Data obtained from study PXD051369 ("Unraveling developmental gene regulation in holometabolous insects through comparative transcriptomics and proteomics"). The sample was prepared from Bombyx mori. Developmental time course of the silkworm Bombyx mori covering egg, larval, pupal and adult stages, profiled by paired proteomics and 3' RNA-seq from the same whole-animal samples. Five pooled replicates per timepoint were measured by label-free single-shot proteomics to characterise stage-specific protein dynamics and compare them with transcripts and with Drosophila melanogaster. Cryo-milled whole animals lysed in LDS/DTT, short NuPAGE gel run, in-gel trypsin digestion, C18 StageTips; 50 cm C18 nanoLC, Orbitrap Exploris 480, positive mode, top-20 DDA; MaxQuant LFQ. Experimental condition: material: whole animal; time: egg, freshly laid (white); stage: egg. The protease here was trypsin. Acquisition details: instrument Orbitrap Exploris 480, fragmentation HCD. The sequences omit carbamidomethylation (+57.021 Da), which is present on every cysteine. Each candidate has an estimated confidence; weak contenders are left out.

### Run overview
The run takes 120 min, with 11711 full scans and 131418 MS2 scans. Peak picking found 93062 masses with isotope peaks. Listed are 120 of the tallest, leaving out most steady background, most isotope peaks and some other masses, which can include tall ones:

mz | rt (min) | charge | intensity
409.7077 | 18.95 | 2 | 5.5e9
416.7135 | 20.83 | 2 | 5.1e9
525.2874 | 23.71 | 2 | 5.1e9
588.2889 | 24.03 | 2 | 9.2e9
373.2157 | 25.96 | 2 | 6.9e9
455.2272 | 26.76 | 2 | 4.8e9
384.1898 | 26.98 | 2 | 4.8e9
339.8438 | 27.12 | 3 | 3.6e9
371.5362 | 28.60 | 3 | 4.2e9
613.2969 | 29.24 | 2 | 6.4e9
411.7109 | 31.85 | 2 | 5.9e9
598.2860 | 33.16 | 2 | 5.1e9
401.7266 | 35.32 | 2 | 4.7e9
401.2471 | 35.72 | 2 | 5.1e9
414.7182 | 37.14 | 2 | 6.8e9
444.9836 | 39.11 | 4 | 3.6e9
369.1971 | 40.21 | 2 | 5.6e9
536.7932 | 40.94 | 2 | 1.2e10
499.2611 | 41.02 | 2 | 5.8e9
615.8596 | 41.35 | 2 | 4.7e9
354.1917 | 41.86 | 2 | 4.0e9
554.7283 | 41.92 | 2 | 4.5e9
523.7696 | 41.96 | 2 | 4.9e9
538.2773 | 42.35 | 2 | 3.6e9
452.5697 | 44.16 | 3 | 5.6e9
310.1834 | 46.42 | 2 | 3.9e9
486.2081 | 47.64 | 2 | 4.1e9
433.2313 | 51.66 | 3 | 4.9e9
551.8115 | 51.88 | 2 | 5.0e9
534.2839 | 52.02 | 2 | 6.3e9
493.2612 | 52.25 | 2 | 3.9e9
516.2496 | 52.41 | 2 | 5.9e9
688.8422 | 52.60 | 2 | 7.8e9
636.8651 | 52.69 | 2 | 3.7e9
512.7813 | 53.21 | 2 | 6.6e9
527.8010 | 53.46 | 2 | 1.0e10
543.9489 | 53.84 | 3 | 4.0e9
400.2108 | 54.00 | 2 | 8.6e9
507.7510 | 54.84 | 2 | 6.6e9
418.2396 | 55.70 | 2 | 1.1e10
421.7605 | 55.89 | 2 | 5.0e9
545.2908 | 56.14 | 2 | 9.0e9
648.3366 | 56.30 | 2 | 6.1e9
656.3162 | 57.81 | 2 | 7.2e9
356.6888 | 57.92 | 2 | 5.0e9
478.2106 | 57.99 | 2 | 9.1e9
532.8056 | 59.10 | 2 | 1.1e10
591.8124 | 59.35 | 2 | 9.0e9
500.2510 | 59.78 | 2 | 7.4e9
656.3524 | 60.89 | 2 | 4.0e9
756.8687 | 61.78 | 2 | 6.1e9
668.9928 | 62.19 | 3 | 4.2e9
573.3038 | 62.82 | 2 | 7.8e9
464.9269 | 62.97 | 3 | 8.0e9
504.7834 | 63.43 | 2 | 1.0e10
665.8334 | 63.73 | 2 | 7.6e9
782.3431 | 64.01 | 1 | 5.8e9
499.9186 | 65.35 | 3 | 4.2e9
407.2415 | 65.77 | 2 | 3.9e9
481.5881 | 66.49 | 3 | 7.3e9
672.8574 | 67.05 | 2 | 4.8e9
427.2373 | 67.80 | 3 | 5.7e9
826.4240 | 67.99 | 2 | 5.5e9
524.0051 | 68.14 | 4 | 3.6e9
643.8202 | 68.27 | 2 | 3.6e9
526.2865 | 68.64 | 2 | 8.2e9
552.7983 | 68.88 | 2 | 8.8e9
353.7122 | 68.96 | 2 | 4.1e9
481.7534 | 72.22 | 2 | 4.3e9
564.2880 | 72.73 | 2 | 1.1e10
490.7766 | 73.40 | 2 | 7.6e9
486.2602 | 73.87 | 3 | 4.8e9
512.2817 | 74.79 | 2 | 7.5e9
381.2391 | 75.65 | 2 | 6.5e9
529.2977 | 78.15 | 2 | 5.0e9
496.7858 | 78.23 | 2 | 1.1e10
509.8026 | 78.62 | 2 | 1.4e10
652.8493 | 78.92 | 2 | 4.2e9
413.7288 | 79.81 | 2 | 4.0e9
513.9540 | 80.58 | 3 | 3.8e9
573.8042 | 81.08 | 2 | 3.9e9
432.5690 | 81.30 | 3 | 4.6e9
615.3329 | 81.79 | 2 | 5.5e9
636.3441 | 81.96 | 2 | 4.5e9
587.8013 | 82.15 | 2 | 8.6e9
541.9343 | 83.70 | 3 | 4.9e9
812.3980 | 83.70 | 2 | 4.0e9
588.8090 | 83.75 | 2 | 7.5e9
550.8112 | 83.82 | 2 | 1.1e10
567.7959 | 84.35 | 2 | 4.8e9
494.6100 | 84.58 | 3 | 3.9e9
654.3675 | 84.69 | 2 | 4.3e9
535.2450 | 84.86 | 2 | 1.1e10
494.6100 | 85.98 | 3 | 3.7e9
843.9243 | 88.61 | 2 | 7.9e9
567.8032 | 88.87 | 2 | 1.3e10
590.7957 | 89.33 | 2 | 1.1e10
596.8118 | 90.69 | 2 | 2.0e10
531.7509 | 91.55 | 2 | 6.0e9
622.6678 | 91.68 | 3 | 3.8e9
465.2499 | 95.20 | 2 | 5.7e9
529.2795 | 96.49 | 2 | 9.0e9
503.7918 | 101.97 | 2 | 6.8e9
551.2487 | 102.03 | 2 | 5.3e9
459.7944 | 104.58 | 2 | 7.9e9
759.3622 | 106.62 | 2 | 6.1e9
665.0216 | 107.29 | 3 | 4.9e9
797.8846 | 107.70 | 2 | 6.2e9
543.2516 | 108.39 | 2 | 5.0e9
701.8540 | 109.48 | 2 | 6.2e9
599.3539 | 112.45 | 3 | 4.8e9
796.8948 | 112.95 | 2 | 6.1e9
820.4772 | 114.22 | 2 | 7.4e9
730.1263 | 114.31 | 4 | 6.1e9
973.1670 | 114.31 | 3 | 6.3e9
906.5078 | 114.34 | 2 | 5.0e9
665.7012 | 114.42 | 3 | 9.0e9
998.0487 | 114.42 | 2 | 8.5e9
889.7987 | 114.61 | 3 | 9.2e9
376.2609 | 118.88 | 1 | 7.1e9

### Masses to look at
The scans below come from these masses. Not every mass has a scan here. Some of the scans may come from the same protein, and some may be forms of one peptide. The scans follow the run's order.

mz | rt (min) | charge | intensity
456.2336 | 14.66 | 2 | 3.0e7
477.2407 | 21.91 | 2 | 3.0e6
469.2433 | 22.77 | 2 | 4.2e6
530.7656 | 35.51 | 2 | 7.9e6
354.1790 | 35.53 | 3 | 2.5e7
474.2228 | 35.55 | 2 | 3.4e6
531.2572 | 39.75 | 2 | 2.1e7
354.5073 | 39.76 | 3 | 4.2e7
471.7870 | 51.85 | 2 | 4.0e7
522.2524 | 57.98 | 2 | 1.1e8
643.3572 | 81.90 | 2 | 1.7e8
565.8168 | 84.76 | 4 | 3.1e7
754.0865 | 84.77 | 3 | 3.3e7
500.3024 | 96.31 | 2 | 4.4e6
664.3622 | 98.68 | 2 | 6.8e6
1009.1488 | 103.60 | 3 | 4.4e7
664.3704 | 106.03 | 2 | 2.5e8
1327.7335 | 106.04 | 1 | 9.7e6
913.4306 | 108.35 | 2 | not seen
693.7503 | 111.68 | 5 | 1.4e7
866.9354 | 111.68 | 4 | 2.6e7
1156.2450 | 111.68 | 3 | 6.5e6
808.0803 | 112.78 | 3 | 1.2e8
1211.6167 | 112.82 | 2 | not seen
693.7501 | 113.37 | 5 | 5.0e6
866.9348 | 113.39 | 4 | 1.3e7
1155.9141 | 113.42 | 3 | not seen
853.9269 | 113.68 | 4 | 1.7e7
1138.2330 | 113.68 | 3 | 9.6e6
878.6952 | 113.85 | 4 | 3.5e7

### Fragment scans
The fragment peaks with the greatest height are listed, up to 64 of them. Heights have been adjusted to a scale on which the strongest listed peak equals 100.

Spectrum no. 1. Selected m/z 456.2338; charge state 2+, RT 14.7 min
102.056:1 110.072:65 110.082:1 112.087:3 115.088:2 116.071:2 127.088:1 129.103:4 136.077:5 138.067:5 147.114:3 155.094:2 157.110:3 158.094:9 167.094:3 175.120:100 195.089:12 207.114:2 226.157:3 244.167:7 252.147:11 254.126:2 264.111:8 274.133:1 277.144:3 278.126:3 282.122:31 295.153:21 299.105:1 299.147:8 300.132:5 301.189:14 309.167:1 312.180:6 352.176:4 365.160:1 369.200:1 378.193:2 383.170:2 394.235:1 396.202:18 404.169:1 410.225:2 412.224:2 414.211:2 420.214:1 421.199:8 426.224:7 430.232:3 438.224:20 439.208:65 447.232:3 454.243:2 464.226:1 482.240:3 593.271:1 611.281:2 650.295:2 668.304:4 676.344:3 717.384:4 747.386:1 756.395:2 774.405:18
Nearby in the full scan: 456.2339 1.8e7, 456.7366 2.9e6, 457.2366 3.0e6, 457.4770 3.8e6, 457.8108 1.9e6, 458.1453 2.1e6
Candidate: HGSTVEGPK
Estimated confidence: 0.99
Next best: -
Protein: 3DE-3beta-reductase (101735876, A0A1B2G267)
Fragment ions:
- immonium H, 110.072
- b(3), 282.122
- y(8), 774.405
- y(3), 301.189
- b(2), 195.089
- b(3)-H2O, 264.111
- y(2), 244.167
- y(1)-H2O, 129.103
- y(7), 717.384
- b(7), 668.304
- b(5), 482.240
- a(2), 167.094
- y(4), 430.232
- y(1), 147.114
- y(2)-H2O, 226.157
- parent-H2O^2, 447.232
- a(3), 254.126
- b(7)-H2O, 650.295
- b(4), 383.170
- b(6), 611.281
- a(5), 454.243
- y(4)-H2O, 412.224
- y(8)-H2O, 756.395
- immonium E, 102.056
- b(4)-H2O, 365.160
- b(5)-H2O, 464.226
- b(6)-H2O, 593.271

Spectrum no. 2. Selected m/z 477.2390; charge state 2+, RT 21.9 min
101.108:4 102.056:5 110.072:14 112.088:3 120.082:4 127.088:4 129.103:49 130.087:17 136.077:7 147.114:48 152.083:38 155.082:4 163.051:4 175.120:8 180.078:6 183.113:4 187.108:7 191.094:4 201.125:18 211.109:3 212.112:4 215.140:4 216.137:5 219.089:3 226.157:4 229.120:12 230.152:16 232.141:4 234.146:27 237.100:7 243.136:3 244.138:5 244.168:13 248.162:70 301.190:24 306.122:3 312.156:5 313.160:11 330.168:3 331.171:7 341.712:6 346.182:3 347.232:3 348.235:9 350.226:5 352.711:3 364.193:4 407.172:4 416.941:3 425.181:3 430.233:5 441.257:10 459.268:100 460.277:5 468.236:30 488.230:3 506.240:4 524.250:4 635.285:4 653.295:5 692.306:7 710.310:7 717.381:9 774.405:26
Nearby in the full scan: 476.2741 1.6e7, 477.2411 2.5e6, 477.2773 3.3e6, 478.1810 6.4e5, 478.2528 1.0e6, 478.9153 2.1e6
Relative to scan 1, this peptide measures about 42.01 Da heavier. The peaks in common include scan 1's y(1), y(2), y(3), y(4), y(7) and y(8). Moved by the same mass: scan 1's b(2) to 237.100, b(4) to 425.181, b(5) to 524.250, b(6) to 653.295, b(7) to 710.310.
Candidate: [Acetyl]-HGSTVEGPK
Estimated confidence: 0.85
Next best: anything else 0.15
Protein: 3DE-3beta-reductase (101735876, A0A1B2G267)
Fragment ions:
- y(1)-H2O, 129.103
- y(1), 147.114
- a(1), 152.083
- parent-H2O^2, 468.236
- y(8), 774.405
- y(3), 301.190
- y(1)-NH3, 130.087
- immonium H, 110.072
- y(2), 244.168
- y(7), 717.381
- b(2), 237.100
- b(7)-H2O, 692.306
- b(7), 710.310
- b(1), 180.078
- immonium E, 102.056
- y(4), 430.233
- b(6), 653.295
- internal TVE-H2O, 312.156
- y(2)-H2O, 226.157
- immonium K, 101.108
- b(5), 524.250
- b(6)-H2O, 635.285
- b(5)-H2O, 506.240
- b(4)-H2O, 407.172
- b(2)-H2O, 219.089
- b(3)-H2O, 306.122
- internal TVE, 330.168
- b(4), 425.181

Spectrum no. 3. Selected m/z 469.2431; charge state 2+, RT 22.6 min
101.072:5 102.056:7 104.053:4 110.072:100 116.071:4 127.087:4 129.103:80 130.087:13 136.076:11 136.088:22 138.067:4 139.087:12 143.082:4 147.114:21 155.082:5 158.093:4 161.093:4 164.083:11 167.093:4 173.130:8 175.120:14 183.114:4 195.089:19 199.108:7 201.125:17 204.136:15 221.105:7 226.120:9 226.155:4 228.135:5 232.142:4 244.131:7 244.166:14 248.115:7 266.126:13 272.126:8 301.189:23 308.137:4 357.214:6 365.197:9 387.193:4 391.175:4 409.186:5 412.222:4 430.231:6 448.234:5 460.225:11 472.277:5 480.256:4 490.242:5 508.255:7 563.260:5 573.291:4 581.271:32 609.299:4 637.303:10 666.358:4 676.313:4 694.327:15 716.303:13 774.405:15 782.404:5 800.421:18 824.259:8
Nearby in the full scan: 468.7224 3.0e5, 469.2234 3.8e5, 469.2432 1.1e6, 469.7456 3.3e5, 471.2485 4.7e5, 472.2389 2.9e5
Compared with scan 1, this peptide measures about 26.02 Da heavier. Shared peaks include scan 1's y(1), y(2), y(3), y(4) and y(8). Shifted by that mass: scan 1's b(2) to 221.105, b(3) to 308.137, b(4) to 409.186, b(5) to 508.255, b(6) to 637.303.
Candidate: [Delta:H(2)C(2)]-HGSTVEGPK
Estimated confidence: 0.80
Next best: anything else 0.20
Protein: 3DE-3beta-reductase (101735876, A0A1B2G267), if the peptide is right
Fragment ions:
- immonium H, 110.072
- y(1)-H2O, 129.103
- y(3), 301.189
- a(1), 136.088
- y(1), 147.114
- internal TV, 201.125
- y(8), 774.405
- b(7), 694.327
- y(2), 244.166
- y(1)-NH3, 130.087
- b(1), 164.083
- b(6), 637.303
- internal TV-CO, 173.130
- b(2), 221.105
- immonium E, 102.056
- b(5), 508.255
- y(4), 430.231
- internal GP, 155.082
- b(4), 409.186
- b(5)-H2O, 490.242
- a(5), 480.256
- y(2)-H2O, 226.155
- b(4)-H2O, 391.175
- internal GP-CO, 127.087
- b(7)-H2O, 676.313
- y(4)-H2O, 412.222
- b(3), 308.137
- internal TVEG, 387.193
- a(6), 609.299
- internal TV-H2O, 183.114

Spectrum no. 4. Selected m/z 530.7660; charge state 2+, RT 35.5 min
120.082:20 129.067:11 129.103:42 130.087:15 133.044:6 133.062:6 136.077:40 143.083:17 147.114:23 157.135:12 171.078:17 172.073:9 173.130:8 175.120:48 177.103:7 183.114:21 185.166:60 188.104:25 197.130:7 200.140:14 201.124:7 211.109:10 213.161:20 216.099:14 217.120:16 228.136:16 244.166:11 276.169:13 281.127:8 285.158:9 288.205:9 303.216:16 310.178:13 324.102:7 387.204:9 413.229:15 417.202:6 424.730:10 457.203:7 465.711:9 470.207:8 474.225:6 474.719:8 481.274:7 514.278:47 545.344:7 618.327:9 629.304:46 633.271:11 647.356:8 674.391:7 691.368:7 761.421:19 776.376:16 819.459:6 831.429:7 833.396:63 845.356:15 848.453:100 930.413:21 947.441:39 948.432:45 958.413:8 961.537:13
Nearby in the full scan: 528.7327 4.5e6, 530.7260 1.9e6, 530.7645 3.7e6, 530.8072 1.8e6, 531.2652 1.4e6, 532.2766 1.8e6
Candidate: INGFDTHTR
Estimated confidence: 0.99
Next best: -
Protein: 3DE-3beta-reductase (101735876, A0A1B2G267)
Fragment ions:
- y(7), 833.396
- y(1), 175.120
- y(4), 514.278
- y(5), 629.304
- y(8), 947.441
- y(8)-NH3, 930.413
- immonium F, 120.082
- y(6), 776.376
- b(2), 228.136
- y(3), 413.229
- a(2), 200.140
- y(2), 276.169
- b(2)-NH3, 211.109
- b(3), 285.158
- y(8)-NH3^2, 465.711
- y(7)^2, 417.202
- y(8)^2, 474.225
Likely co-fragmented peptide: VLSSEELKR, charge 2, m/z 530.81; its peaks: b(2) 213.161, y(2) 303.216, y(4) 545.344, y(5) 674.391, y(6) 761.421, y(7) 848.453, y(8) 961.537

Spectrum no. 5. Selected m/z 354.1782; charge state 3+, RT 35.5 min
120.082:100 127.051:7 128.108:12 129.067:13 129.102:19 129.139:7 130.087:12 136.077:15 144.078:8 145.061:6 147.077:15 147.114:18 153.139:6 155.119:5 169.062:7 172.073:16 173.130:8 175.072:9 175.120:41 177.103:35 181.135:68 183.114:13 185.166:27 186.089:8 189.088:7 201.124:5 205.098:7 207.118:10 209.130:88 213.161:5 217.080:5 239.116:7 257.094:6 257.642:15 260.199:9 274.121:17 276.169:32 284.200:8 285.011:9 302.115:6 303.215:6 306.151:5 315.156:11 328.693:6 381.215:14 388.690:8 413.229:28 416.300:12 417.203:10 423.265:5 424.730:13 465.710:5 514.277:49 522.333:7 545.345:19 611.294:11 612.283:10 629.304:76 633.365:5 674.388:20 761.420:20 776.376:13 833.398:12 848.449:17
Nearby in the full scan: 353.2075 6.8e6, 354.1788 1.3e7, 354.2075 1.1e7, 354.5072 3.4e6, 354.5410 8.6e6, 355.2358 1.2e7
The same neutral mass as scan 4, at another charge and at about the same time. The peaks in common include scan 4's y(1), y(2), y(3), y(4), y(5), y(6), y(7) and y(7)^2.
Candidate: INGFDTHTR
Estimated confidence: 0.99
Next best: -
Protein: 3DE-3beta-reductase (101735876, A0A1B2G267)
Fragment ions:
- immonium F, 120.082
- y(5), 629.304
- y(4), 514.277
- y(1), 175.120
- y(2), 276.169
- y(3), 413.229
- y(4)^2, 257.642
- y(6), 776.376
- y(7), 833.398
- y(5)^2, 315.156
- y(5)-H2O, 611.294
- y(3)^2, 207.118
- y(7)^2, 417.203
- y(5)-NH3, 612.283
- y(6)^2, 388.690
- y(8)-NH3^2, 465.710
- y(5)-H2O^2, 306.151
Likely co-fragmented peptide: VLSSEELKR, charge 3, m/z 354.21; its peaks: b(2) 213.161, y(2) 303.215, y(3) 416.300, y(4) 545.345, y(5) 674.388, y(6) 761.420, y(7) 848.449

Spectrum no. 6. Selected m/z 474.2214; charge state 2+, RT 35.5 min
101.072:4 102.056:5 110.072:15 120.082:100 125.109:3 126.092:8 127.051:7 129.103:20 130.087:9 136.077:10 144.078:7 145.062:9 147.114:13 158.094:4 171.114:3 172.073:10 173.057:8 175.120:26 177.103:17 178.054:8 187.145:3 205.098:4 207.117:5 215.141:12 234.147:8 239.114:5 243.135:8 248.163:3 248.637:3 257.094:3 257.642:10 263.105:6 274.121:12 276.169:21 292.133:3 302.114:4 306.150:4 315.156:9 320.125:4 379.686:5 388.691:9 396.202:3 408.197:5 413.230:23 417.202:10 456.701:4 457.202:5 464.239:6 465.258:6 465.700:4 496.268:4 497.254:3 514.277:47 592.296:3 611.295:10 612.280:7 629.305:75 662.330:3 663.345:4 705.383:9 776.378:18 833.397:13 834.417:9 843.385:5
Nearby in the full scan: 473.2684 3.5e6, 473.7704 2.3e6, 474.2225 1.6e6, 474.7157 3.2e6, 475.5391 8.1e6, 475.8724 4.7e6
Relative to scan 5, this peptide measures about 113.08 Da lighter. The two peak together, so the shorter may have broken off the longer in the ion source. The peaks in common include that scan's y(4), y(4)^2, y(5), y(5)^2, y(6), y(6)^2, y(7) and y(7)^2.
Candidate: NGFDTHTR
Estimated confidence: 0.99
Next best: -
Protein: 3DE-3beta-reductase (101735876, A0A1B2G267)
Fragment ions:
- immonium F, 120.082
- y(5), 629.305
- y(4), 514.277
- y(1), 175.120
- y(3), 413.230
- y(2), 276.169
- y(6), 776.378
- internal GF-CO, 177.103
- immonium H, 110.072
- y(7), 833.397
- y(4)^2, 257.642
- y(5)-H2O, 611.295
- y(7)^2, 417.202
- b(2), 172.073
- y(6)^2, 388.691
- y(5)^2, 315.156
- a(2), 144.078
- y(5)-NH3, 612.280
- internal FD, 263.105
- y(6)-H2O^2, 379.686
- internal TH, 239.114
- y(7)-H2O^2, 408.197
- internal GF, 205.098
- b(3)-NH3, 302.114
- y(4)-H2O, 496.268
- internal GFD, 320.125
- y(5)-H2O^2, 306.150
- y(1)-NH3, 158.094
- y(4)-H2O^2, 248.637
- y(3)-NH3, 396.202
- y(4)-NH3, 497.254

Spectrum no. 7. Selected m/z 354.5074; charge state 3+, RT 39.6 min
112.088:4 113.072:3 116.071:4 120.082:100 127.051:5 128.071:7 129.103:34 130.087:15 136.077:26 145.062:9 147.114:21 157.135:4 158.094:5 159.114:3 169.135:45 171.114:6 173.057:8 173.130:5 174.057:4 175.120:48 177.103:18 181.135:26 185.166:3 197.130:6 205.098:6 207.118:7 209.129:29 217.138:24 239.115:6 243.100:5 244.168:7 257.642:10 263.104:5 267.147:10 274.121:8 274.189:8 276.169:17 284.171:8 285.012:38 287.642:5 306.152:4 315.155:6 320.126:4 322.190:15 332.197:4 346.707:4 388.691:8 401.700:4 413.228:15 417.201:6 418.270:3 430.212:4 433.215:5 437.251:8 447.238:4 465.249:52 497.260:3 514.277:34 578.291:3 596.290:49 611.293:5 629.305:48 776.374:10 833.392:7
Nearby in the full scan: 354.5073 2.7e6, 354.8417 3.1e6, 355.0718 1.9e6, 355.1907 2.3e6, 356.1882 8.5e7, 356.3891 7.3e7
Against scan 4, the neutral mass is about 0.98 Da heavier. Recurring here: scan 4's y(1), y(2), y(3), y(4), y(5), y(6), y(7) and y(7)^2.
Candidate: IN[Deamidated]GFDTHTR
Estimated confidence: 0.98
Next best: -
Protein: 3DE-3beta-reductase (101735876, A0A1B2G267)
Fragment ions:
- immonium F, 120.082
- y(5), 629.305
- y(1), 175.120
- y(4), 514.277
- y(2), 276.169
- y(3), 413.228
- y(6), 776.374
- y(4)^2, 257.642
- y(6)^2, 388.691
- y(7), 833.392
- y(3)^2, 207.118
- y(7)^2, 417.201
- y(5)^2, 315.155
- y(1)-NH3, 158.094
- b(4), 433.215
- y(5)-H2O, 611.293
- immonium R-NH3, 112.088
- y(5)-H2O^2, 306.152
- internal N[Deamidated]GF, 320.126

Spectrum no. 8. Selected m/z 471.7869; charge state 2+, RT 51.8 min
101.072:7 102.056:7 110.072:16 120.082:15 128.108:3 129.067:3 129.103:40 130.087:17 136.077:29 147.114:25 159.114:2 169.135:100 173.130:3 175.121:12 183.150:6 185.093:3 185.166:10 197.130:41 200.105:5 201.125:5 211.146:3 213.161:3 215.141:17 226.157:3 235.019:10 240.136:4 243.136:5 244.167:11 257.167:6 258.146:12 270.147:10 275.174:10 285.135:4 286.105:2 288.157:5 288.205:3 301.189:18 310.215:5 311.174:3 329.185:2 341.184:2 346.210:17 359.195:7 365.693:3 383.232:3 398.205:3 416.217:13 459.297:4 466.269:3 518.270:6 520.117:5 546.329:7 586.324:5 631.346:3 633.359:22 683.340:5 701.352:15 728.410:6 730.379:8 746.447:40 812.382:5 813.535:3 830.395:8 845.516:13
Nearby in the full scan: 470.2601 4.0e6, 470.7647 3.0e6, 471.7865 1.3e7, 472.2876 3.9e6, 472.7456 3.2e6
Candidate: PVLSSIAQK
Estimated confidence: 0.99
Next best: -
Protein: 3DE-3beta-reductase (101735876, A0A1B2G267)
Fragment ions:
- a(2), 169.135
- b(2), 197.130
- y(1)-H2O, 129.103
- y(7), 746.447
- y(1), 147.114
- y(6), 633.359
- y(3), 346.210
- y(1)-NH3, 130.087
- y(8), 845.516
- y(2)-NH3, 258.146
- internal VL-CO, 185.166
- internal LSS-H2O, 270.147
- y(2), 275.174
- y(5), 546.329
- internal SSIA, 359.195
- immonium Q, 101.072
- internal LSS, 288.157
- internal LS, 201.125
- internal AQ, 200.105
- b(3), 310.215
- y(4), 459.297
- internal VL, 213.161
- internal LS-CO, 173.130
- b(5)-H2O, 466.269
- y(3)-NH3, 329.185

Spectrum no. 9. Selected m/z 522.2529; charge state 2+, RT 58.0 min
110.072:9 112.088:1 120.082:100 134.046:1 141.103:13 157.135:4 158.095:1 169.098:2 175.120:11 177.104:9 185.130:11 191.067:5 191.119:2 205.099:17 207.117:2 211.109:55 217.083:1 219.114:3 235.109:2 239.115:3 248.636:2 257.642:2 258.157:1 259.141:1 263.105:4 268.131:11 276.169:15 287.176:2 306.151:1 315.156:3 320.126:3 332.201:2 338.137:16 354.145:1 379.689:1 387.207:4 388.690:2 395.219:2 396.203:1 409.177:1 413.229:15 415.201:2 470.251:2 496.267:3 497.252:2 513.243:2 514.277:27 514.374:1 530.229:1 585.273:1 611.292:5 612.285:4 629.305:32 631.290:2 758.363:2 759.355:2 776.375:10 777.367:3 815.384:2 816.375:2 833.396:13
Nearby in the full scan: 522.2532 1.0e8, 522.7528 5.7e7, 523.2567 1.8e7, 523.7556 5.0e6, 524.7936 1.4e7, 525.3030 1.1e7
Compared with scan 5, the neutral mass is about 17.02 Da lighter. Recurring here: that scan's y(3), y(4), y(4)^2, y(5), y(5)^2, y(6), y(6)^2 and y(7).
Candidate: IN[Ammonia-loss]GFDTHTR
Estimated confidence: 0.75
Next best: anything else 0.25
Protein: 3DE-3beta-reductase (101735876, A0A1B2G267), if the peptide is right
Fragment ions:
- immonium F, 120.082
- b(2), 211.109
- y(5), 629.305
- y(4), 514.277
- internal GF, 205.099
- y(3), 413.229
- y(2), 276.169
- y(7), 833.396
- b(3), 268.131
- y(1), 175.120
- y(6), 776.375
- internal GF-CO, 177.104
- immonium H, 110.072
- y(5)-H2O, 611.292
- a(4), 387.207
- internal FD, 263.105
- internal GFD, 320.126
- internal TH, 239.115
- y(4)-H2O, 496.267
- y(5)^2, 315.156
- y(4)^2, 257.642
- y(3)-H2O, 395.219
- y(4)-H2O^2, 248.636
- internal FD-CO, 235.109
- y(6)^2, 388.690
- y(6)-H2O, 758.363
- y(4)-NH3, 497.252
- b(4), 415.201
- y(6)-NH3, 759.355
- y(7)-NH3, 816.375
- y(7)-H2O, 815.384
- parent-H2O^2, 513.243
- y(2)-NH3, 259.141
- y(3)-NH3, 396.203
- internal DTH, 354.145
- b(5), 530.229
- immonium R-NH3, 112.088
- y(6)-H2O^2, 379.689
- y(5)-H2O^2, 306.151
- y(2)-H2O, 258.157
- y(1)-NH3, 158.095
- internal DT, 217.083

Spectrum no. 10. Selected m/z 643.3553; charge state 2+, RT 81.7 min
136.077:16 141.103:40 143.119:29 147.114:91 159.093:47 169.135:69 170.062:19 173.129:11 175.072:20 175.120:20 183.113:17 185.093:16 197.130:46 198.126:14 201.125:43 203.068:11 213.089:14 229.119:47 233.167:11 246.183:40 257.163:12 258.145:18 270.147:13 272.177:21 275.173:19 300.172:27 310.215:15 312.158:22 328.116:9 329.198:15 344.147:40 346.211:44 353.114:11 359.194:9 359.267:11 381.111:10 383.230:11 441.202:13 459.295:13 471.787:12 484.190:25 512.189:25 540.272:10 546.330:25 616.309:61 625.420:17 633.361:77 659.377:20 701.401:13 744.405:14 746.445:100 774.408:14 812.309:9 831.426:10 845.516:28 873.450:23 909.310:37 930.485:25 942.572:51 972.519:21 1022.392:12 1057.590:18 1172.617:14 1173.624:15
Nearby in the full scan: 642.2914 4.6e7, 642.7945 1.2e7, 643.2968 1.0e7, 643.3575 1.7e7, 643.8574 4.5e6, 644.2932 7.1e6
Compared with scan 8, this peptide measures about 343.14 Da heavier. Recurring here: that scan's y(1), y(2), y(3), y(4), y(5), y(6), y(7) and y(8). Moved by the same mass: scan 8's b(2) to 540.272 (b(5) here).
Candidate: IDDPVLSSIAQK
Estimated confidence: 0.99
Next best: -
Protein: 3DE-3beta-reductase (101735876, A0A1B2G267)
Fragment ions:
- y(7), 746.445
- y(1), 147.114
- y(6), 633.361
- internal PV-CO, 169.135
- y(9), 942.572
- b(2), 229.119
- internal PV, 197.130
- y(3), 346.211
- a(2), 201.125
- b(3), 344.147
- y(8), 845.516
- y(5), 546.330
- internal DPV, 312.158
- internal SS, 175.072
- y(2), 275.173
- y(2)-NH3, 258.145
- y(10), 1057.590
- internal DP-CO, 185.093
- y(11) M+1, 1173.624
- internal PVL, 310.215
- y(11), 1172.617
- internal DP, 213.089
- y(4), 459.295
- b(4), 441.202
- y(2)-H2O, 257.163
- y(9)^2, 471.787
- b(5), 540.272
- internal SSIA, 359.194
- internal DDP, 328.116

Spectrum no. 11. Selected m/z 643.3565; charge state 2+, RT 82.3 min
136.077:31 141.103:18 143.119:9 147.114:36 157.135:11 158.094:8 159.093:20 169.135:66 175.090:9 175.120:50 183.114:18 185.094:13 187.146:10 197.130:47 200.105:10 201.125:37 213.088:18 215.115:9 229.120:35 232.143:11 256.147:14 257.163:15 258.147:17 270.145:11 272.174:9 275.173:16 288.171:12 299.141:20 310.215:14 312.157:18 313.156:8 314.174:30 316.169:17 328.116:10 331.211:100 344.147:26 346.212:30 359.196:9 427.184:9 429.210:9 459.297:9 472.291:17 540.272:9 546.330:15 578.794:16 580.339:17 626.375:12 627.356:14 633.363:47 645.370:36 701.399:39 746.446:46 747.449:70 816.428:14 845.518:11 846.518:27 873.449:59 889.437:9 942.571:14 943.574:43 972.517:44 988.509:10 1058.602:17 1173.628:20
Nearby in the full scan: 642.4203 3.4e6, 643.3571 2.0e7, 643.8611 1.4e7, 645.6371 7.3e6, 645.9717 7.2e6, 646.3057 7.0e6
Same precursor as scan 10. Recurring here: scan 10's y(2), y(3), y(4), y(5), y(6), y(7), y(8) and y(9).
Candidate: IDDPVLSSIAQK
Estimated confidence: 0.99
Next best: -
Protein: 3DE-3beta-reductase (101735876, A0A1B2G267)
Fragment ions:
- y(6), 633.363
- y(7), 746.446
- a(2), 201.125
- y(1), 147.114
- b(2), 229.120
- y(3), 346.212
- b(3), 344.147
- internal DPV, 312.157
- y(2)-NH3, 258.147
- y(2), 275.173
- y(5), 546.330
- y(2)-H2O, 257.163
- internal PVL, 310.215
- y(9), 942.571
- y(8), 845.518
- internal DDP, 328.116
- internal DDPV, 427.184
- b(5), 540.272
- y(4), 459.297
- internal SSIA, 359.196

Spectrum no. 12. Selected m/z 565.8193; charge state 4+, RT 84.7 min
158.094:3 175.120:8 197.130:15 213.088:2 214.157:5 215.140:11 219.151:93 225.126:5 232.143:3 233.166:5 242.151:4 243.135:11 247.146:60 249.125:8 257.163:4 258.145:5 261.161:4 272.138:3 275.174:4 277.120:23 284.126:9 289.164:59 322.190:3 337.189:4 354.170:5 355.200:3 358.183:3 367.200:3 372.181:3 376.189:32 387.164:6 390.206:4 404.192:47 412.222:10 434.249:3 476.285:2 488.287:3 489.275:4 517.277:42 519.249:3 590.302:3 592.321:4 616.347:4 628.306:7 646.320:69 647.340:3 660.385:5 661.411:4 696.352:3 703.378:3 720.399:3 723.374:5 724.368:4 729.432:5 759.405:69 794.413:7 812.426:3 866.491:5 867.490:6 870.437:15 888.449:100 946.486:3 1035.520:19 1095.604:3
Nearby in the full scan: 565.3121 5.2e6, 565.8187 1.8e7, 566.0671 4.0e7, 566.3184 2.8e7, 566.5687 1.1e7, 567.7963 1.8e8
Candidate: EGTIKPDAIQIEVHLQNVQK
Estimated confidence: 0.90
Next best: -
Protein: 3DE-3beta-reductase (101735876, A0A1B2G267)
Fragment ions:
- b(8)-H2O, 794.413
- y(6), 729.432
- y(2)-NH3, 258.145
- b(7)-H2O, 723.374
- y(7), 866.491
- y(2)-H2O, 257.163
- y(2), 275.174
- y(5), 616.347
- y(4), 488.287
- b(8), 812.426

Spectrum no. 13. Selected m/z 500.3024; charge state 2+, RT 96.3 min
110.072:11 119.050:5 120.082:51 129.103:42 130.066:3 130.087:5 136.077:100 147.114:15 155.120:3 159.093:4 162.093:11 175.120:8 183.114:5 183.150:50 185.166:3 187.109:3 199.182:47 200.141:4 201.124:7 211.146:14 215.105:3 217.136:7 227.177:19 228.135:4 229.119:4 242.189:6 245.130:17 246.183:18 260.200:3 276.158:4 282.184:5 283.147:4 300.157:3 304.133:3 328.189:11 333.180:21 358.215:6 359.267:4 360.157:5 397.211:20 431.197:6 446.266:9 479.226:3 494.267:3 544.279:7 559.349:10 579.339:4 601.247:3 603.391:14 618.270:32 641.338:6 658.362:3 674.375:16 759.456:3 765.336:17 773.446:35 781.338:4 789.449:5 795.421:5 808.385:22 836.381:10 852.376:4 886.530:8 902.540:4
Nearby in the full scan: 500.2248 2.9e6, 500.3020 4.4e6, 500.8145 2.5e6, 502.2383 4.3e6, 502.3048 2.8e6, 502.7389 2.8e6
Candidate: PIADPFIKV
Estimated confidence: 0.85
Next best: anything else 0.15
Protein: 3DE-3beta-reductase (101735876, A0A1B2G267)
Fragment ions:
- immonium F, 120.082
- a(2), 183.150
- b(4), 397.211
- y(2), 246.183
- b(2), 211.146
- y(5), 603.391
- internal PFI, 358.215
- b(6), 641.338
- internal ADPF, 431.197
- b(3), 282.184
- y(7), 789.449
- internal DPF, 360.157
- y(8), 902.540
- y(3), 359.267
- internal IAD, 300.157
- b(5), 494.267

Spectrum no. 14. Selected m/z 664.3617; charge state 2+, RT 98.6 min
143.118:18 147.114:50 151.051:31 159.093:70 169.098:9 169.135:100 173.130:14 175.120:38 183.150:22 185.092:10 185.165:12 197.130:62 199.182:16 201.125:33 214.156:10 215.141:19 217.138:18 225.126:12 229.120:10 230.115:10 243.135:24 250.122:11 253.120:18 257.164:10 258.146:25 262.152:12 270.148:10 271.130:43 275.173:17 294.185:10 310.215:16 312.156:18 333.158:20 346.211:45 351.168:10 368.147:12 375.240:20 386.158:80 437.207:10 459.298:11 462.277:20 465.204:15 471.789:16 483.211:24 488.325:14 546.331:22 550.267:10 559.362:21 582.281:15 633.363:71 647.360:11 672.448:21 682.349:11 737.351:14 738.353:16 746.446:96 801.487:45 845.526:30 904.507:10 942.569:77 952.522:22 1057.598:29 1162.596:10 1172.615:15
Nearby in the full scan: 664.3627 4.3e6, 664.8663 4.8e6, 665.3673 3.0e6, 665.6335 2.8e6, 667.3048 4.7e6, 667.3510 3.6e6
Relative to scan 11, this peptide measures about 42.01 Da heavier. Shared peaks include that scan's y(1), y(2), y(3), y(4), y(5), y(6), y(7) and y(9). Shifted by that mass: that scan's b(2) to 271.130, b(3) to 386.158, b(5) to 582.281.
Candidate: [Acetyl]-IDDPVLSSIAQK
Estimated confidence: 0.85
Next best: anything else 0.15
Protein: 3DE-3beta-reductase (101735876, A0A1B2G267)
Fragment ions:
- internal PV-CO, 169.135
- y(7), 746.446
- b(3), 386.158
- y(9), 942.569
- y(6), 633.363
- internal PV, 197.130
- y(1), 147.114
- y(3), 346.211
- b(2), 271.130
- internal LS, 201.125
- y(10), 1057.598
- y(2)-NH3, 258.146
- b(4), 483.211
- a(2), 243.135
- y(5), 546.331
- internal DPV, 312.156
- b(2)-H2O, 253.120
- y(2), 275.173
- internal PVL, 310.215
- y(9)^2, 471.789
- b(5), 582.281
- y(11), 1172.615
- b(4)-H2O, 465.204
- internal LS-CO, 173.130
- b(3)-H2O, 368.147
- y(4), 459.298
- y(2)-H2O, 257.164

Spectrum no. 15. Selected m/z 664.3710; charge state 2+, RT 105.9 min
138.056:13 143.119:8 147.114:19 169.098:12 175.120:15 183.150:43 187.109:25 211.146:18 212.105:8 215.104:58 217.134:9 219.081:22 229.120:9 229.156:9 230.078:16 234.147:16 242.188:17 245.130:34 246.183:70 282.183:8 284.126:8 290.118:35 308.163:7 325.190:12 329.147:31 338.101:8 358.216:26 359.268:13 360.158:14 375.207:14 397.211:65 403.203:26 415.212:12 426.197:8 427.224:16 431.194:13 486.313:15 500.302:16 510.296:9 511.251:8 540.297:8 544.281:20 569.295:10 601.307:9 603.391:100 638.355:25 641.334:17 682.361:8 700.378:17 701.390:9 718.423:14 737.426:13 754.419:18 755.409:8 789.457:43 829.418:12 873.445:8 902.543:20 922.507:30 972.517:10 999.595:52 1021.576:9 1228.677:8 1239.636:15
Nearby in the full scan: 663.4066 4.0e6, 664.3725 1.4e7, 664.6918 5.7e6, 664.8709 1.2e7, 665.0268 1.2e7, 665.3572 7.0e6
Relative to scan 13, this peptide measures about 328.14 Da heavier. Recurring here: scan 13's y(2), y(3), y(5), y(7) and y(8).
Candidate: VDNPIADPFIKV
Estimated confidence: 0.99
Next best: -
Protein: 3DE-3beta-reductase (101735876, A0A1B2G267)
Fragment ions:
- y(5), 603.391
- y(2), 246.183
- b(2), 215.104
- y(9), 999.595
- y(7), 789.457
- b(3), 329.147
- internal PFI, 358.216
- a(2), 187.109
- y(8), 902.543
- internal PIADPF, 641.334
- y(9)^2, 500.302
- internal PFIK, 486.313
- y(6), 718.423
- internal DPF, 360.158
- y(3), 359.268
- internal ADPF, 431.194
- internal NPI, 325.190
- y(2)-NH3, 229.156
- y(6)-NH3, 701.390
- b(4), 426.197
- internal ADP, 284.126
- y(11), 1228.677
- internal PIA, 282.183
Likely co-fragmented peptide: AM[Oxidation]AIPTVEAAVGQVGAIYSK, charge 3, m/z 664.69; its peaks: y(1) 147.114, b(2) 219.081, y(2) 234.147, b(3) 290.118, y(3) 397.211, b(4) 403.203, y(4) 510.296, b(6) 601.307, y(6) 638.355, b(7) 700.378, y(7) 737.426, b(8) 829.418, y(9) 922.507, y(10) 1021.576

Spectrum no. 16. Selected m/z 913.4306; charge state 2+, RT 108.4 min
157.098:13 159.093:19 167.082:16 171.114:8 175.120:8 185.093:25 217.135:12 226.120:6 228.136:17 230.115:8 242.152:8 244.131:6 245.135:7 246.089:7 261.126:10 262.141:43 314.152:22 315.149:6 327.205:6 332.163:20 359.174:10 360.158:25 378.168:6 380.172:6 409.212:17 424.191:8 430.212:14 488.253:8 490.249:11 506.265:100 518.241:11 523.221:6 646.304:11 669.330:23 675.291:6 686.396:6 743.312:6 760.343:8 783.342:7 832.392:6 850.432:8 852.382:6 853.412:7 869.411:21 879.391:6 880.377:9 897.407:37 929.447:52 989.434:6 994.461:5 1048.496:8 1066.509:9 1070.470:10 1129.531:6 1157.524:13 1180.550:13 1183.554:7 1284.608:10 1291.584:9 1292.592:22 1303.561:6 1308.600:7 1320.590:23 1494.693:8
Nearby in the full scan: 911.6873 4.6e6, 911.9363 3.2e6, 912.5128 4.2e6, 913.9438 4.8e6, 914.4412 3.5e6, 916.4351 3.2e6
Candidate: PSFWQNHPYYPFDK
Estimated confidence: 0.90
Next best: -
Protein: 3DE-3beta-reductase (101735876, A0A1B2G267)
Fragment ions:
- y(4), 506.265
- y(7), 929.447
- y(2), 262.141
- b(7), 897.407
- internal PFD, 360.158
- b(2), 185.093
- b(10), 1320.590
- y(5), 669.330
- b(3)-H2O, 314.152
- a(10), 1292.592
- a(7), 869.411
- b(3), 332.163
- immonium W, 159.093
- y(3), 409.212
- b(2)-H2O, 167.082
- a(2), 157.098
- b(9), 1157.524
- y(9), 1180.550
- b(4), 518.241
- b(5), 646.304
- a(4), 490.249
- internal PY, 261.126
- y(8), 1066.509
- b(7)-NH3, 880.377
- y(10)-NH3, 1291.584
- y(11), 1494.693
- y(4)-H2O, 488.253
- b(6), 760.343
- internal PYY, 424.191
- y(8)-H2O, 1048.496
- y(10), 1308.600
- internal PYYPFD, 783.342
- internal WQ, 315.149
- internal QNH, 380.172
- b(10)-NH3, 1303.561
- y(6), 832.392
- a(9), 1129.531
- y(2)-H2O, 244.131
- b(7)-H2O, 879.391
- internal YPFD, 523.221
- b(8), 994.461

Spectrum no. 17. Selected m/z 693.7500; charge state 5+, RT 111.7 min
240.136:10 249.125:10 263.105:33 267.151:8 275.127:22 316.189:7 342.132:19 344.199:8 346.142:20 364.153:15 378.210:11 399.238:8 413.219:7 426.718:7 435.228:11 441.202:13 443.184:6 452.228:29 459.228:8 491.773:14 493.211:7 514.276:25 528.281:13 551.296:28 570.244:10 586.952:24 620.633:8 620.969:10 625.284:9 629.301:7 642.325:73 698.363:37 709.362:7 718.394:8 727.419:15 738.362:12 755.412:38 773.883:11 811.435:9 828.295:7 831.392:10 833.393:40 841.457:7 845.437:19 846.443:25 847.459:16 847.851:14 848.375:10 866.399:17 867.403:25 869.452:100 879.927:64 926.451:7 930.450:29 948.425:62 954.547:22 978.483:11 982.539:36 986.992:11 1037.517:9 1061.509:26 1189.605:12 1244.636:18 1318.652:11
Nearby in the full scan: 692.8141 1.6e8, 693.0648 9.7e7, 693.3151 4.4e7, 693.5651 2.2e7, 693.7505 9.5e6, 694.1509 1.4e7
Compared with scan 7, the neutral mass is about 2403.21 Da heavier. The peaks in common include that scan's y(4), y(5) and y(7).
Candidate: RLEENINIFDFTLTPDEVEKIN[Deamidated]GFDTHTR
Estimated confidence: 0.99
Next best: -
Protein: 3DE-3beta-reductase (101735876, A0A1B2G267)
Fragment ions:
- b(7), 869.452
- b(5), 642.325
- y(15)^2, 879.927
- y(8), 948.425
- y(7), 833.393
- b(6), 755.412
- b(8), 982.539
- internal FD, 263.105
- y(16)^2, 930.450
- y(9), 1061.509
- y(4), 514.276
- y(15)^3, 586.952
- a(8), 954.547
- internal DFT-H2O, 346.142
- internal PDE, 342.132
- b(14)-NH3^2, 845.437
- b(10), 1244.636
- internal DFT, 364.153
- a(6), 727.419
- b(8)^2, 491.773
- b(4), 528.281
- internal PDEV, 441.202
- b(12)-NH3^2, 738.362
- y(10), 1189.605
- b(7)^2, 435.228
- y(11), 1318.652
- b(6)^2, 378.210
- y(17)-NH3^2, 978.483
- y(17)^2, 986.992
- y(13)^2, 773.883
- internal FT, 249.125
- y(14)^2, 831.392
- internal PDEVE, 570.244
- y(16)^3 M+1, 620.969
- y(18)^2, 1037.517
- b(3), 399.238
- y(16)^3, 620.633
- a(7), 841.457
- internal TLT, 316.189
- b(7)-NH3^2, 426.718
- y(12)^2, 709.362
- y(5), 629.301

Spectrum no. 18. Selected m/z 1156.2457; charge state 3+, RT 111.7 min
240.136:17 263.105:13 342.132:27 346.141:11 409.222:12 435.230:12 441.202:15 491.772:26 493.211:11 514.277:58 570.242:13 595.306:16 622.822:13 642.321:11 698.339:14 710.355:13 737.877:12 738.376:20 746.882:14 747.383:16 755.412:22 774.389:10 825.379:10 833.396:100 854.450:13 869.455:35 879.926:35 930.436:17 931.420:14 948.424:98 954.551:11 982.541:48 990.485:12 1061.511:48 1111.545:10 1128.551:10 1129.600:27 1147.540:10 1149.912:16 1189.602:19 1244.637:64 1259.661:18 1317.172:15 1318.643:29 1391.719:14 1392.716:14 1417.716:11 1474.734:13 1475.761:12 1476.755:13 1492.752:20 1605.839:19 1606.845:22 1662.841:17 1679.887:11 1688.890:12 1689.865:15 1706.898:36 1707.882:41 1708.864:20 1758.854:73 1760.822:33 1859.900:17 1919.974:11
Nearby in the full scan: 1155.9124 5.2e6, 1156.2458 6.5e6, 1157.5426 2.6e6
Candidate: RLEENINIFDFTLTPDEVEKIN[Deamidated]GFDTHTR as its M+2 isotope
Estimated confidence: 0.90
Next best: -
Protein: 3DE-3beta-reductase (101735876, A0A1B2G267)
Fragment ions:
- y(7), 833.396
- y(8), 948.424
- y(15), 1758.854
- b(10), 1244.637
- y(4), 514.277
- b(8), 982.541
- y(9), 1061.511
- b(14), 1706.898
- y(15)^2, 879.926
- b(7), 869.455
- y(11), 1318.643
- b(9), 1129.600
- internal PDE, 342.132
- b(8)^2, 491.772
- b(6), 755.412
- b(13) M+1, 1606.845
- b(12), 1492.752
- b(6)-NH3, 738.376
- b(13), 1605.839
- y(10), 1189.602
- y(16), 1859.900
- parent-NH3^3, 1149.912
- y(10)^2, 595.306
- b(12)^2 M+1, 747.383
- internal PDEV, 441.202
- b(14)-NH3, 1689.865
- internal PDEVEK, 698.339
- b(11) M+1, 1392.716
- b(11), 1391.719
- b(12)^2, 746.882
- internal FD, 263.105
- b(12)-H2O, 1474.734
- internal PDEVE, 570.242
- b(10)^2, 622.822
- b(12)-H2O^2, 737.877
- b(14)-H2O, 1688.890
- b(7)^2, 435.230
- y(12), 1417.716
- b(5), 642.321

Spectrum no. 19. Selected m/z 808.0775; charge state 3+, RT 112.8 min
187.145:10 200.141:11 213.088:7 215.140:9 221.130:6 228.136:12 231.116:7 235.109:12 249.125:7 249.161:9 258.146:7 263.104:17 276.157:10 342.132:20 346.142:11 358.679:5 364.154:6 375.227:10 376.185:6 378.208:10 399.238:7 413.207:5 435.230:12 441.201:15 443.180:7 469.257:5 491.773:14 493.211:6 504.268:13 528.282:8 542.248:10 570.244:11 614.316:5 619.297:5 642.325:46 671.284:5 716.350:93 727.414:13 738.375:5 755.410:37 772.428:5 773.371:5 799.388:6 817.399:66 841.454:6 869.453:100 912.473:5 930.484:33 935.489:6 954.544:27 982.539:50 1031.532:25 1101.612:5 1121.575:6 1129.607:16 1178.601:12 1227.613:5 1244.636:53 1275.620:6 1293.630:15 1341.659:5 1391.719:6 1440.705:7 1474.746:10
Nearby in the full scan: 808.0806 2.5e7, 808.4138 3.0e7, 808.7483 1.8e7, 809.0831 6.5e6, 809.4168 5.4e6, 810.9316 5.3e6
Relative to scan 17, the neutral mass is about 1042.50 Da lighter. Recurring here: scan 17's b(5), b(6), b(6)^2, b(7), b(7)^2, b(8), b(8)^2 and b(10). Shifted by that mass, divided by the ion's charge: that scan's y(11) to 276.157 (y(2) here), y(15)^2 to 358.679 (y(6)^2 here).
Candidate: RLEENINIFDFTLTPDEVEK
Estimated confidence: 0.99
Next best: -
Protein: 3DE-3beta-reductase (101735876, A0A1B2G267)
Fragment ions:
- b(7), 869.453
- y(6), 716.350
- y(7), 817.399
- b(10), 1244.636
- b(8), 982.539
- b(5), 642.325
- b(6), 755.410
- y(8), 930.484
- a(8), 954.544
- y(9), 1031.532
- internal PDE, 342.132
- internal FD, 263.104
- b(9), 1129.607
- y(11), 1293.630
- internal PDEV, 441.201
- b(8)^2, 491.773
- y(4), 504.268
- a(6), 727.414
- y(10), 1178.601
- internal FD-CO, 235.109
- b(7)^2, 435.230
- internal NI, 228.136
- internal DFT-H2O, 346.142
- internal NI-CO, 200.141
- internal PDEVE, 570.244
- y(3), 375.227
- internal TL-CO, 187.145
- b(12)-H2O, 1474.746
- y(2), 276.157
- b(6)^2, 378.208
- internal TL, 215.140
- b(4), 528.282
- internal PD, 213.088
- y(12), 1440.705
- internal TPDE, 443.180
- y(2)-H2O, 258.146
- b(3), 399.238
- internal FT-H2O, 231.116
- internal FT, 249.125
- internal DFT, 364.154
- y(11)-H2O, 1275.620
- y(7)-H2O, 799.388
- internal FT-CO, 221.130
- a(7), 841.454
- y(6)^2, 358.679
- a(9), 1101.612
- y(8)-H2O, 912.473
- y(5), 619.297
- b(10)-NH3, 1227.613

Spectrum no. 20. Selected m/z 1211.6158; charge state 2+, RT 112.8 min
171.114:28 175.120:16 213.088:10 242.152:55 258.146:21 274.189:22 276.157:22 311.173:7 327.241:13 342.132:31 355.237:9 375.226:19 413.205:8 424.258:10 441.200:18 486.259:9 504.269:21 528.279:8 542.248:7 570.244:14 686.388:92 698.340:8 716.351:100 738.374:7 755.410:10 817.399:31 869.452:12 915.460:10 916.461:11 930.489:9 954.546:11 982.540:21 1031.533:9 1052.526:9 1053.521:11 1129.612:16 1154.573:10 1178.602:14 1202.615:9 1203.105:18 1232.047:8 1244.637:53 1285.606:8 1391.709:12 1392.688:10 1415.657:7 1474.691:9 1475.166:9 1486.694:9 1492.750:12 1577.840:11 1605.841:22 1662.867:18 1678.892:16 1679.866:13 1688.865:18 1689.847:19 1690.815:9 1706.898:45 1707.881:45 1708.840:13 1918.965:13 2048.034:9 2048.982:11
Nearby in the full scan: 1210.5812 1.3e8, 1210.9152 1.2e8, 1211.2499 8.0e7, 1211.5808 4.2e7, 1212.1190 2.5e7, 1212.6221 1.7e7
The same neutral mass as scan 19, at another charge and at about the same time. Shared peaks include scan 19's y(2), y(3), y(4), y(6), y(7), y(8), y(9) and y(10).
Candidate: RLEENINIFDFTLTPDEVEK
Estimated confidence: 0.99
Next best: -
Protein: 3DE-3beta-reductase (101735876, A0A1B2G267)
Fragment ions:
- y(6), 716.351
- b(10), 1244.637
- b(14), 1706.898
- internal PDE, 342.132
- y(7), 817.399
- b(13), 1605.841
- y(2), 276.157
- b(8), 982.540
- y(2)-H2O, 258.146
- y(4), 504.269
- y(3), 375.226
- b(14)-NH3, 1689.847
- internal PDEV, 441.200
- parent-NH3^2, 1203.105
- b(14)-H2O, 1688.865
- a(14), 1678.892
- b(9), 1129.612
- y(10), 1178.602
- internal PDEVE, 570.244
- b(16), 1918.965
- b(11), 1391.709
- b(12), 1492.750
- b(7), 869.452
- a(13), 1577.840
- a(8), 954.546
- internal PD, 213.088
- b(6), 755.410
- y(8), 930.489
- y(9), 1031.533
- parent-H2O^2, 1202.615
- y(4)-H2O, 486.259
- b(4), 528.279
- y(6)-H2O, 698.340

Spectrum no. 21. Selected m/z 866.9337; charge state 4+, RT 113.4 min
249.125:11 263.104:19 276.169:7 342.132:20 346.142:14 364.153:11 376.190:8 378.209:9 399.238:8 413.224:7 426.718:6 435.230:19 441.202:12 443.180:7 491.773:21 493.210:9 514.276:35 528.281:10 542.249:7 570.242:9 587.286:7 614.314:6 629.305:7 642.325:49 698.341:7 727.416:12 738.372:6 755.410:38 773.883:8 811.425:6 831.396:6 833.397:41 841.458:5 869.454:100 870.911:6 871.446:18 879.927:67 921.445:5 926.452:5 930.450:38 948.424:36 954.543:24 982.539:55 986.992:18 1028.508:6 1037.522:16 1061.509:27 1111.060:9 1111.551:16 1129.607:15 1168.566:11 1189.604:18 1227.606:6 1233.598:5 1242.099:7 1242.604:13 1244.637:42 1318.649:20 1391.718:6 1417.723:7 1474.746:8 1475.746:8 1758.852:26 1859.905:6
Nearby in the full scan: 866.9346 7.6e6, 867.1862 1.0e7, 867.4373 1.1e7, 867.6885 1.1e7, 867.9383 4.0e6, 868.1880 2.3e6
The same neutral mass as scan 17, in a different charge state, but 2 min later. Recurring here: scan 17's y(10), y(11), y(13)^2, y(14)^2, y(15)^2, y(16)^2, y(17)^2 and y(18)^2.
Candidate: RLEENINIFDFTLTPDEVEKIN[Deamidated]GFDTHTR
Estimated confidence: 0.99
Next best: -
Protein: 3DE-3beta-reductase (101735876, A0A1B2G267)
Fragment ions:
- b(7), 869.454
- y(15)^2, 879.927
- b(8), 982.539
- b(5), 642.325
- b(10), 1244.637
- y(7), 833.397
- b(6), 755.410
- y(16)^2, 930.450
- y(8), 948.424
- y(4), 514.276
- y(9), 1061.509
- y(15), 1758.852
- a(8), 954.543
- b(8)^2, 491.773
- internal PDE, 342.132
- y(11), 1318.649
- internal FD, 263.104
- b(7)^2, 435.230
- y(17)^2, 986.992
- y(10), 1189.604
- y(18)^2, 1037.522
- b(9), 1129.607
- internal DFT-H2O, 346.142
- y(21)^2 M+1, 1242.604
- internal PDEV, 441.202
- a(6), 727.416
- y(20)^2, 1168.566
- internal FT, 249.125
- internal DFT, 364.153
- b(4), 528.281
- internal PDEVE, 570.242
- b(6)^2, 378.209
- y(19)^2, 1111.060
- y(13)^2, 773.883
- internal IFD, 376.190
- b(12)-H2O M+1, 1475.746
- b(12)-H2O, 1474.746
- b(3), 399.238
- internal TPDE, 443.180
- y(3), 413.224
- y(5), 629.305
- y(2), 276.169
- y(21)^2, 1242.099
- y(12), 1417.723
- internal PDEVEK, 698.341
- y(14)^2, 831.396
- b(7)-NH3^2, 426.718
- b(10)-NH3^2, 614.314
- b(11), 1391.718
- y(18)-H2O^2, 1028.508
- y(16), 1859.905
- b(10)-NH3, 1227.606
- y(16)-H2O^2, 921.445
- a(7), 841.458

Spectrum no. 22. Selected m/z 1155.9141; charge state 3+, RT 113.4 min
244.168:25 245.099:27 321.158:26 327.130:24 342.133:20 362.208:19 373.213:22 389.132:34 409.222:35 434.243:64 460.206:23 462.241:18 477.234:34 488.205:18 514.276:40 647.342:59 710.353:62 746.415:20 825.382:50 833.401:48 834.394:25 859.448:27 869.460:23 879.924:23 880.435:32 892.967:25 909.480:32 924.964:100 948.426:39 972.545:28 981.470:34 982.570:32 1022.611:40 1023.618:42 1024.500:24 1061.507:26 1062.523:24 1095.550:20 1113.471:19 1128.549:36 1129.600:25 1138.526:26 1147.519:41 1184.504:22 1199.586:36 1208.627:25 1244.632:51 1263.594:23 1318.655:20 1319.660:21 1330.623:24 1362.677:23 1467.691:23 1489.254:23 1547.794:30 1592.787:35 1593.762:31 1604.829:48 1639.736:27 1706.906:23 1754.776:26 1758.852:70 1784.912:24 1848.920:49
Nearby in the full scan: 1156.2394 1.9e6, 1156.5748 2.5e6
Candidate: RLEENINIFDFTLTPDEVEKIN[Deamidated]GFDTHTR as its M+1 isotope
Estimated confidence: 0.85
Next best: anything else 0.15
Protein: 3DE-3beta-reductase (101735876, A0A1B2G267)
Fragment ions:
- y(15), 1758.852
- b(10), 1244.632
- y(7), 833.401
- y(4), 514.276
- y(8), 948.426
- y(9), 1061.507
- b(9), 1129.600
- b(17)^2, 1024.500
- b(25)-NH3^2, 1467.691
- b(14), 1706.906
- y(15)^2, 879.924
- b(7), 869.460
- y(11) M+1, 1319.660
- internal PDE, 342.133
- y(11), 1318.655
- internal FTL, 362.208

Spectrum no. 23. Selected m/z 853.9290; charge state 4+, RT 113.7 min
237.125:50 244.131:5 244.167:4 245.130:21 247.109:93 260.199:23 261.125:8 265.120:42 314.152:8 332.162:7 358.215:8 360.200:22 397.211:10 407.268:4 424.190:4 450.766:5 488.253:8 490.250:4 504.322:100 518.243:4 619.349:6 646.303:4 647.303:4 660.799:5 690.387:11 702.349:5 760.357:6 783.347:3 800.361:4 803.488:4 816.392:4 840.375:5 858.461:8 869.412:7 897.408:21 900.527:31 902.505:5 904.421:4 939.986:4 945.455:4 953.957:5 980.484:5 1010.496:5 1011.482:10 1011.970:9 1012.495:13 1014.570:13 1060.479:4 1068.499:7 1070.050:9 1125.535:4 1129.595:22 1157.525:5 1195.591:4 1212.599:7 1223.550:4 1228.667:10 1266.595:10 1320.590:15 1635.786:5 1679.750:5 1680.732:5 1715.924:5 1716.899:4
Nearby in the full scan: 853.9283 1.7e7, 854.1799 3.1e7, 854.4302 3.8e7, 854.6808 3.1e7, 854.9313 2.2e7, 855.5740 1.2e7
Candidate: YTLPSFWQNHPYYPFDKVDNPIADPFIK
Estimated confidence: 0.99
Next best: -
Protein: 3DE-3beta-reductase (101735876, A0A1B2G267)
Fragment ions:
- y(4), 504.322
- b(2)-H2O, 247.109
- a(2), 237.125
- b(2), 265.120
- y(8), 900.527
- y(2), 260.199
- y(10), 1129.595
- internal PF, 245.130
- y(9), 1014.570
- y(25)^3, 1012.495
- y(6), 690.387
- internal PIAD, 397.211
- y(11), 1228.667
- y(18)^2, 1070.050
- internal PFI, 358.215
- y(15)^2, 858.461
- internal PFDK, 488.253
- internal PY, 261.125
- internal PSF-H2O, 314.152
- internal PSF, 332.162
- y(5), 619.349
- y(8)^2, 450.766
- y(15), 1715.924
- internal DK, 244.131
- internal PFDKVD, 702.349
- internal PYY, 424.190
- y(3), 407.268
- internal PSFWQ, 646.303
- y(16)^2, 939.986
- internal PSFW, 518.243

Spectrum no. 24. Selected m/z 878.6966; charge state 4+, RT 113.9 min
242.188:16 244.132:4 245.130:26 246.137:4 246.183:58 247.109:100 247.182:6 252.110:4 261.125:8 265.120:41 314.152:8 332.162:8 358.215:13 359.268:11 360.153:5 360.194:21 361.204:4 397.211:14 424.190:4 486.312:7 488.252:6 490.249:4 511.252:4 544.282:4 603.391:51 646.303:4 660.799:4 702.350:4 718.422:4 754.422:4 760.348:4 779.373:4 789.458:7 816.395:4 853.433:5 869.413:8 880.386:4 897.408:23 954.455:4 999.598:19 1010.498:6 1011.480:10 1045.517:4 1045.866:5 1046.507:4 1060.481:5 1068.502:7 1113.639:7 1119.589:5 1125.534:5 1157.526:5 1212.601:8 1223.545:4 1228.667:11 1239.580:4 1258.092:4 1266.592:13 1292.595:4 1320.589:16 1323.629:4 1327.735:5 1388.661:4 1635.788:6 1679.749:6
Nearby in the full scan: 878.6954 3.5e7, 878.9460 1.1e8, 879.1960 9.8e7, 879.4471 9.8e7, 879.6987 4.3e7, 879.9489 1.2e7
Compared with scan 23, this peptide measures about 99.07 Da heavier. Recurring here: scan 23's b(2). Moved by the same mass: scan 23's y(2) to 359.268 (y(3) here), y(4) to 603.391 (y(5) here), y(5) to 718.422 (y(6) here), y(6) to 789.458 (y(7) here), y(8) to 999.598 (y(9) here).
Candidate: YTLPSFWQNHPYYPFDKVDNPIADPFIKV
Estimated confidence: 0.90
Next best: -
Protein: 3DE-3beta-reductase (101735876, A0A1B2G267)
Fragment ions:
- b(2)-H2O, 247.109
- y(2), 246.183
- y(5), 603.391
- b(2), 265.120
- internal PF, 245.130
- b(3)-H2O, 360.194
- y(9), 999.598
- internal IK, 242.188
- internal PIAD, 397.211
- internal PFI, 358.215
- y(11), 1228.667
- y(3), 359.268
- internal PY, 261.125
- internal PSF-H2O, 314.152
- internal PSF, 332.162
- y(10), 1113.639
- internal PFIK, 486.312
- y(7), 789.458
- internal PFDK, 488.252
- y(12), 1327.735
- y(19)^2, 1119.589
- y(6), 718.422
- b(5)-H2O, 544.282
- y(26)^3, 1045.517
- internal PYY, 424.190
- internal PFDKVD, 702.350
- internal PSFWQN, 760.348
- internal PSFWQ, 646.303
- internal DK, 244.132
- internal NH, 252.110

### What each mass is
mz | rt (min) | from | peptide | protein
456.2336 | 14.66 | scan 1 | HGSTVEGPK | 3DE-3beta-reductase (A0A1B2G267)
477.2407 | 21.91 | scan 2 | [Acetyl]-HGSTVEGPK | 3DE-3beta-reductase (A0A1B2G267)
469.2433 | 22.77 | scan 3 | [Delta:H(2)C(2)]-HGSTVEGPK (uncertain) | 3DE-3beta-reductase (A0A1B2G267), if the peptide is right
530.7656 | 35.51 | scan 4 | INGFDTHTR | 3DE-3beta-reductase (A0A1B2G267)
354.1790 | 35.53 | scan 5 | INGFDTHTR | 3DE-3beta-reductase (A0A1B2G267)
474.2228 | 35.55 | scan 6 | NGFDTHTR | 3DE-3beta-reductase (A0A1B2G267)
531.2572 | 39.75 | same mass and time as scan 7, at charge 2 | IN[Deamidated]GFDTHTR | 3DE-3beta-reductase (A0A1B2G267)
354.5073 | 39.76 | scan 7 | IN[Deamidated]GFDTHTR | 3DE-3beta-reductase (A0A1B2G267)
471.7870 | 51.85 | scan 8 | PVLSSIAQK | 3DE-3beta-reductase (A0A1B2G267)
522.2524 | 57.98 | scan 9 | IN[Ammonia-loss]GFDTHTR (uncertain) | 3DE-3beta-reductase (A0A1B2G267), if the peptide is right
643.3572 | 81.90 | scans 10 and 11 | IDDPVLSSIAQK | 3DE-3beta-reductase (A0A1B2G267)
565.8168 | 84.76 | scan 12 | EGTIKPDAIQIEVHLQNVQK | 3DE-3beta-reductase (A0A1B2G267)
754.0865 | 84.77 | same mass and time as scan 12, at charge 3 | EGTIKPDAIQIEVHLQNVQK | 3DE-3beta-reductase (A0A1B2G267)
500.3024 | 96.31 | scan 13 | PIADPFIKV | 3DE-3beta-reductase (A0A1B2G267)
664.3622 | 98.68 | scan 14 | [Acetyl]-IDDPVLSSIAQK | 3DE-3beta-reductase (A0A1B2G267)
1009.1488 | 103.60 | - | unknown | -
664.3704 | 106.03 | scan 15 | VDNPIADPFIKV | 3DE-3beta-reductase (A0A1B2G267)
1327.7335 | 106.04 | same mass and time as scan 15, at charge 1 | VDNPIADPFIKV | 3DE-3beta-reductase (A0A1B2G267)
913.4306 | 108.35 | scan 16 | PSFWQNHPYYPFDK | 3DE-3beta-reductase (A0A1B2G267)
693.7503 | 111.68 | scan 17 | RLEENINIFDFTLTPDEVEKIN[Deamidated]GFDTHTR | 3DE-3beta-reductase (A0A1B2G267)
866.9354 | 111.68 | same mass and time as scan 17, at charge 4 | RLEENINIFDFTLTPDEVEKIN[Deamidated]GFDTHTR | 3DE-3beta-reductase (A0A1B2G267)
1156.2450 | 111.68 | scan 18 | RLEENINIFDFTLTPDEVEKIN[Deamidated]GFDTHTR as its M+2 isotope | 3DE-3beta-reductase (A0A1B2G267)
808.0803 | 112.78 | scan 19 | RLEENINIFDFTLTPDEVEK | 3DE-3beta-reductase (A0A1B2G267)
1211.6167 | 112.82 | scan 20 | RLEENINIFDFTLTPDEVEK | 3DE-3beta-reductase (A0A1B2G267)
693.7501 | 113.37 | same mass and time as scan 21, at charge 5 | RLEENINIFDFTLTPDEVEKIN[Deamidated]GFDTHTR | 3DE-3beta-reductase (A0A1B2G267)
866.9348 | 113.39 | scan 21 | RLEENINIFDFTLTPDEVEKIN[Deamidated]GFDTHTR | 3DE-3beta-reductase (A0A1B2G267)
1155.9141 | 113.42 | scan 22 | RLEENINIFDFTLTPDEVEKIN[Deamidated]GFDTHTR as its M+1 isotope | 3DE-3beta-reductase (A0A1B2G267)
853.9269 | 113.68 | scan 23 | YTLPSFWQNHPYYPFDKVDNPIADPFIK | 3DE-3beta-reductase (A0A1B2G267)
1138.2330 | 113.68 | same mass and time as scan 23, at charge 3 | YTLPSFWQNHPYYPFDKVDNPIADPFIK | 3DE-3beta-reductase (A0A1B2G267)
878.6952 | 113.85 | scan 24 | YTLPSFWQNHPYYPFDKVDNPIADPFIKV | 3DE-3beta-reductase (A0A1B2G267)

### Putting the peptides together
- Scans 1, 2, 4, 5, 6, 7, 8, 10, 11, 12, 13, 14, 15, 16, 17, 18, 19, 20, 21, 22, 23 and 24: 13 peptides of 3DE-3beta-reductase (101735876, A0A1B2G267). These scans cover residues 192-211, 237-257 and 286-343 of its 343 residues. Scans 3 and 9 may belong here too.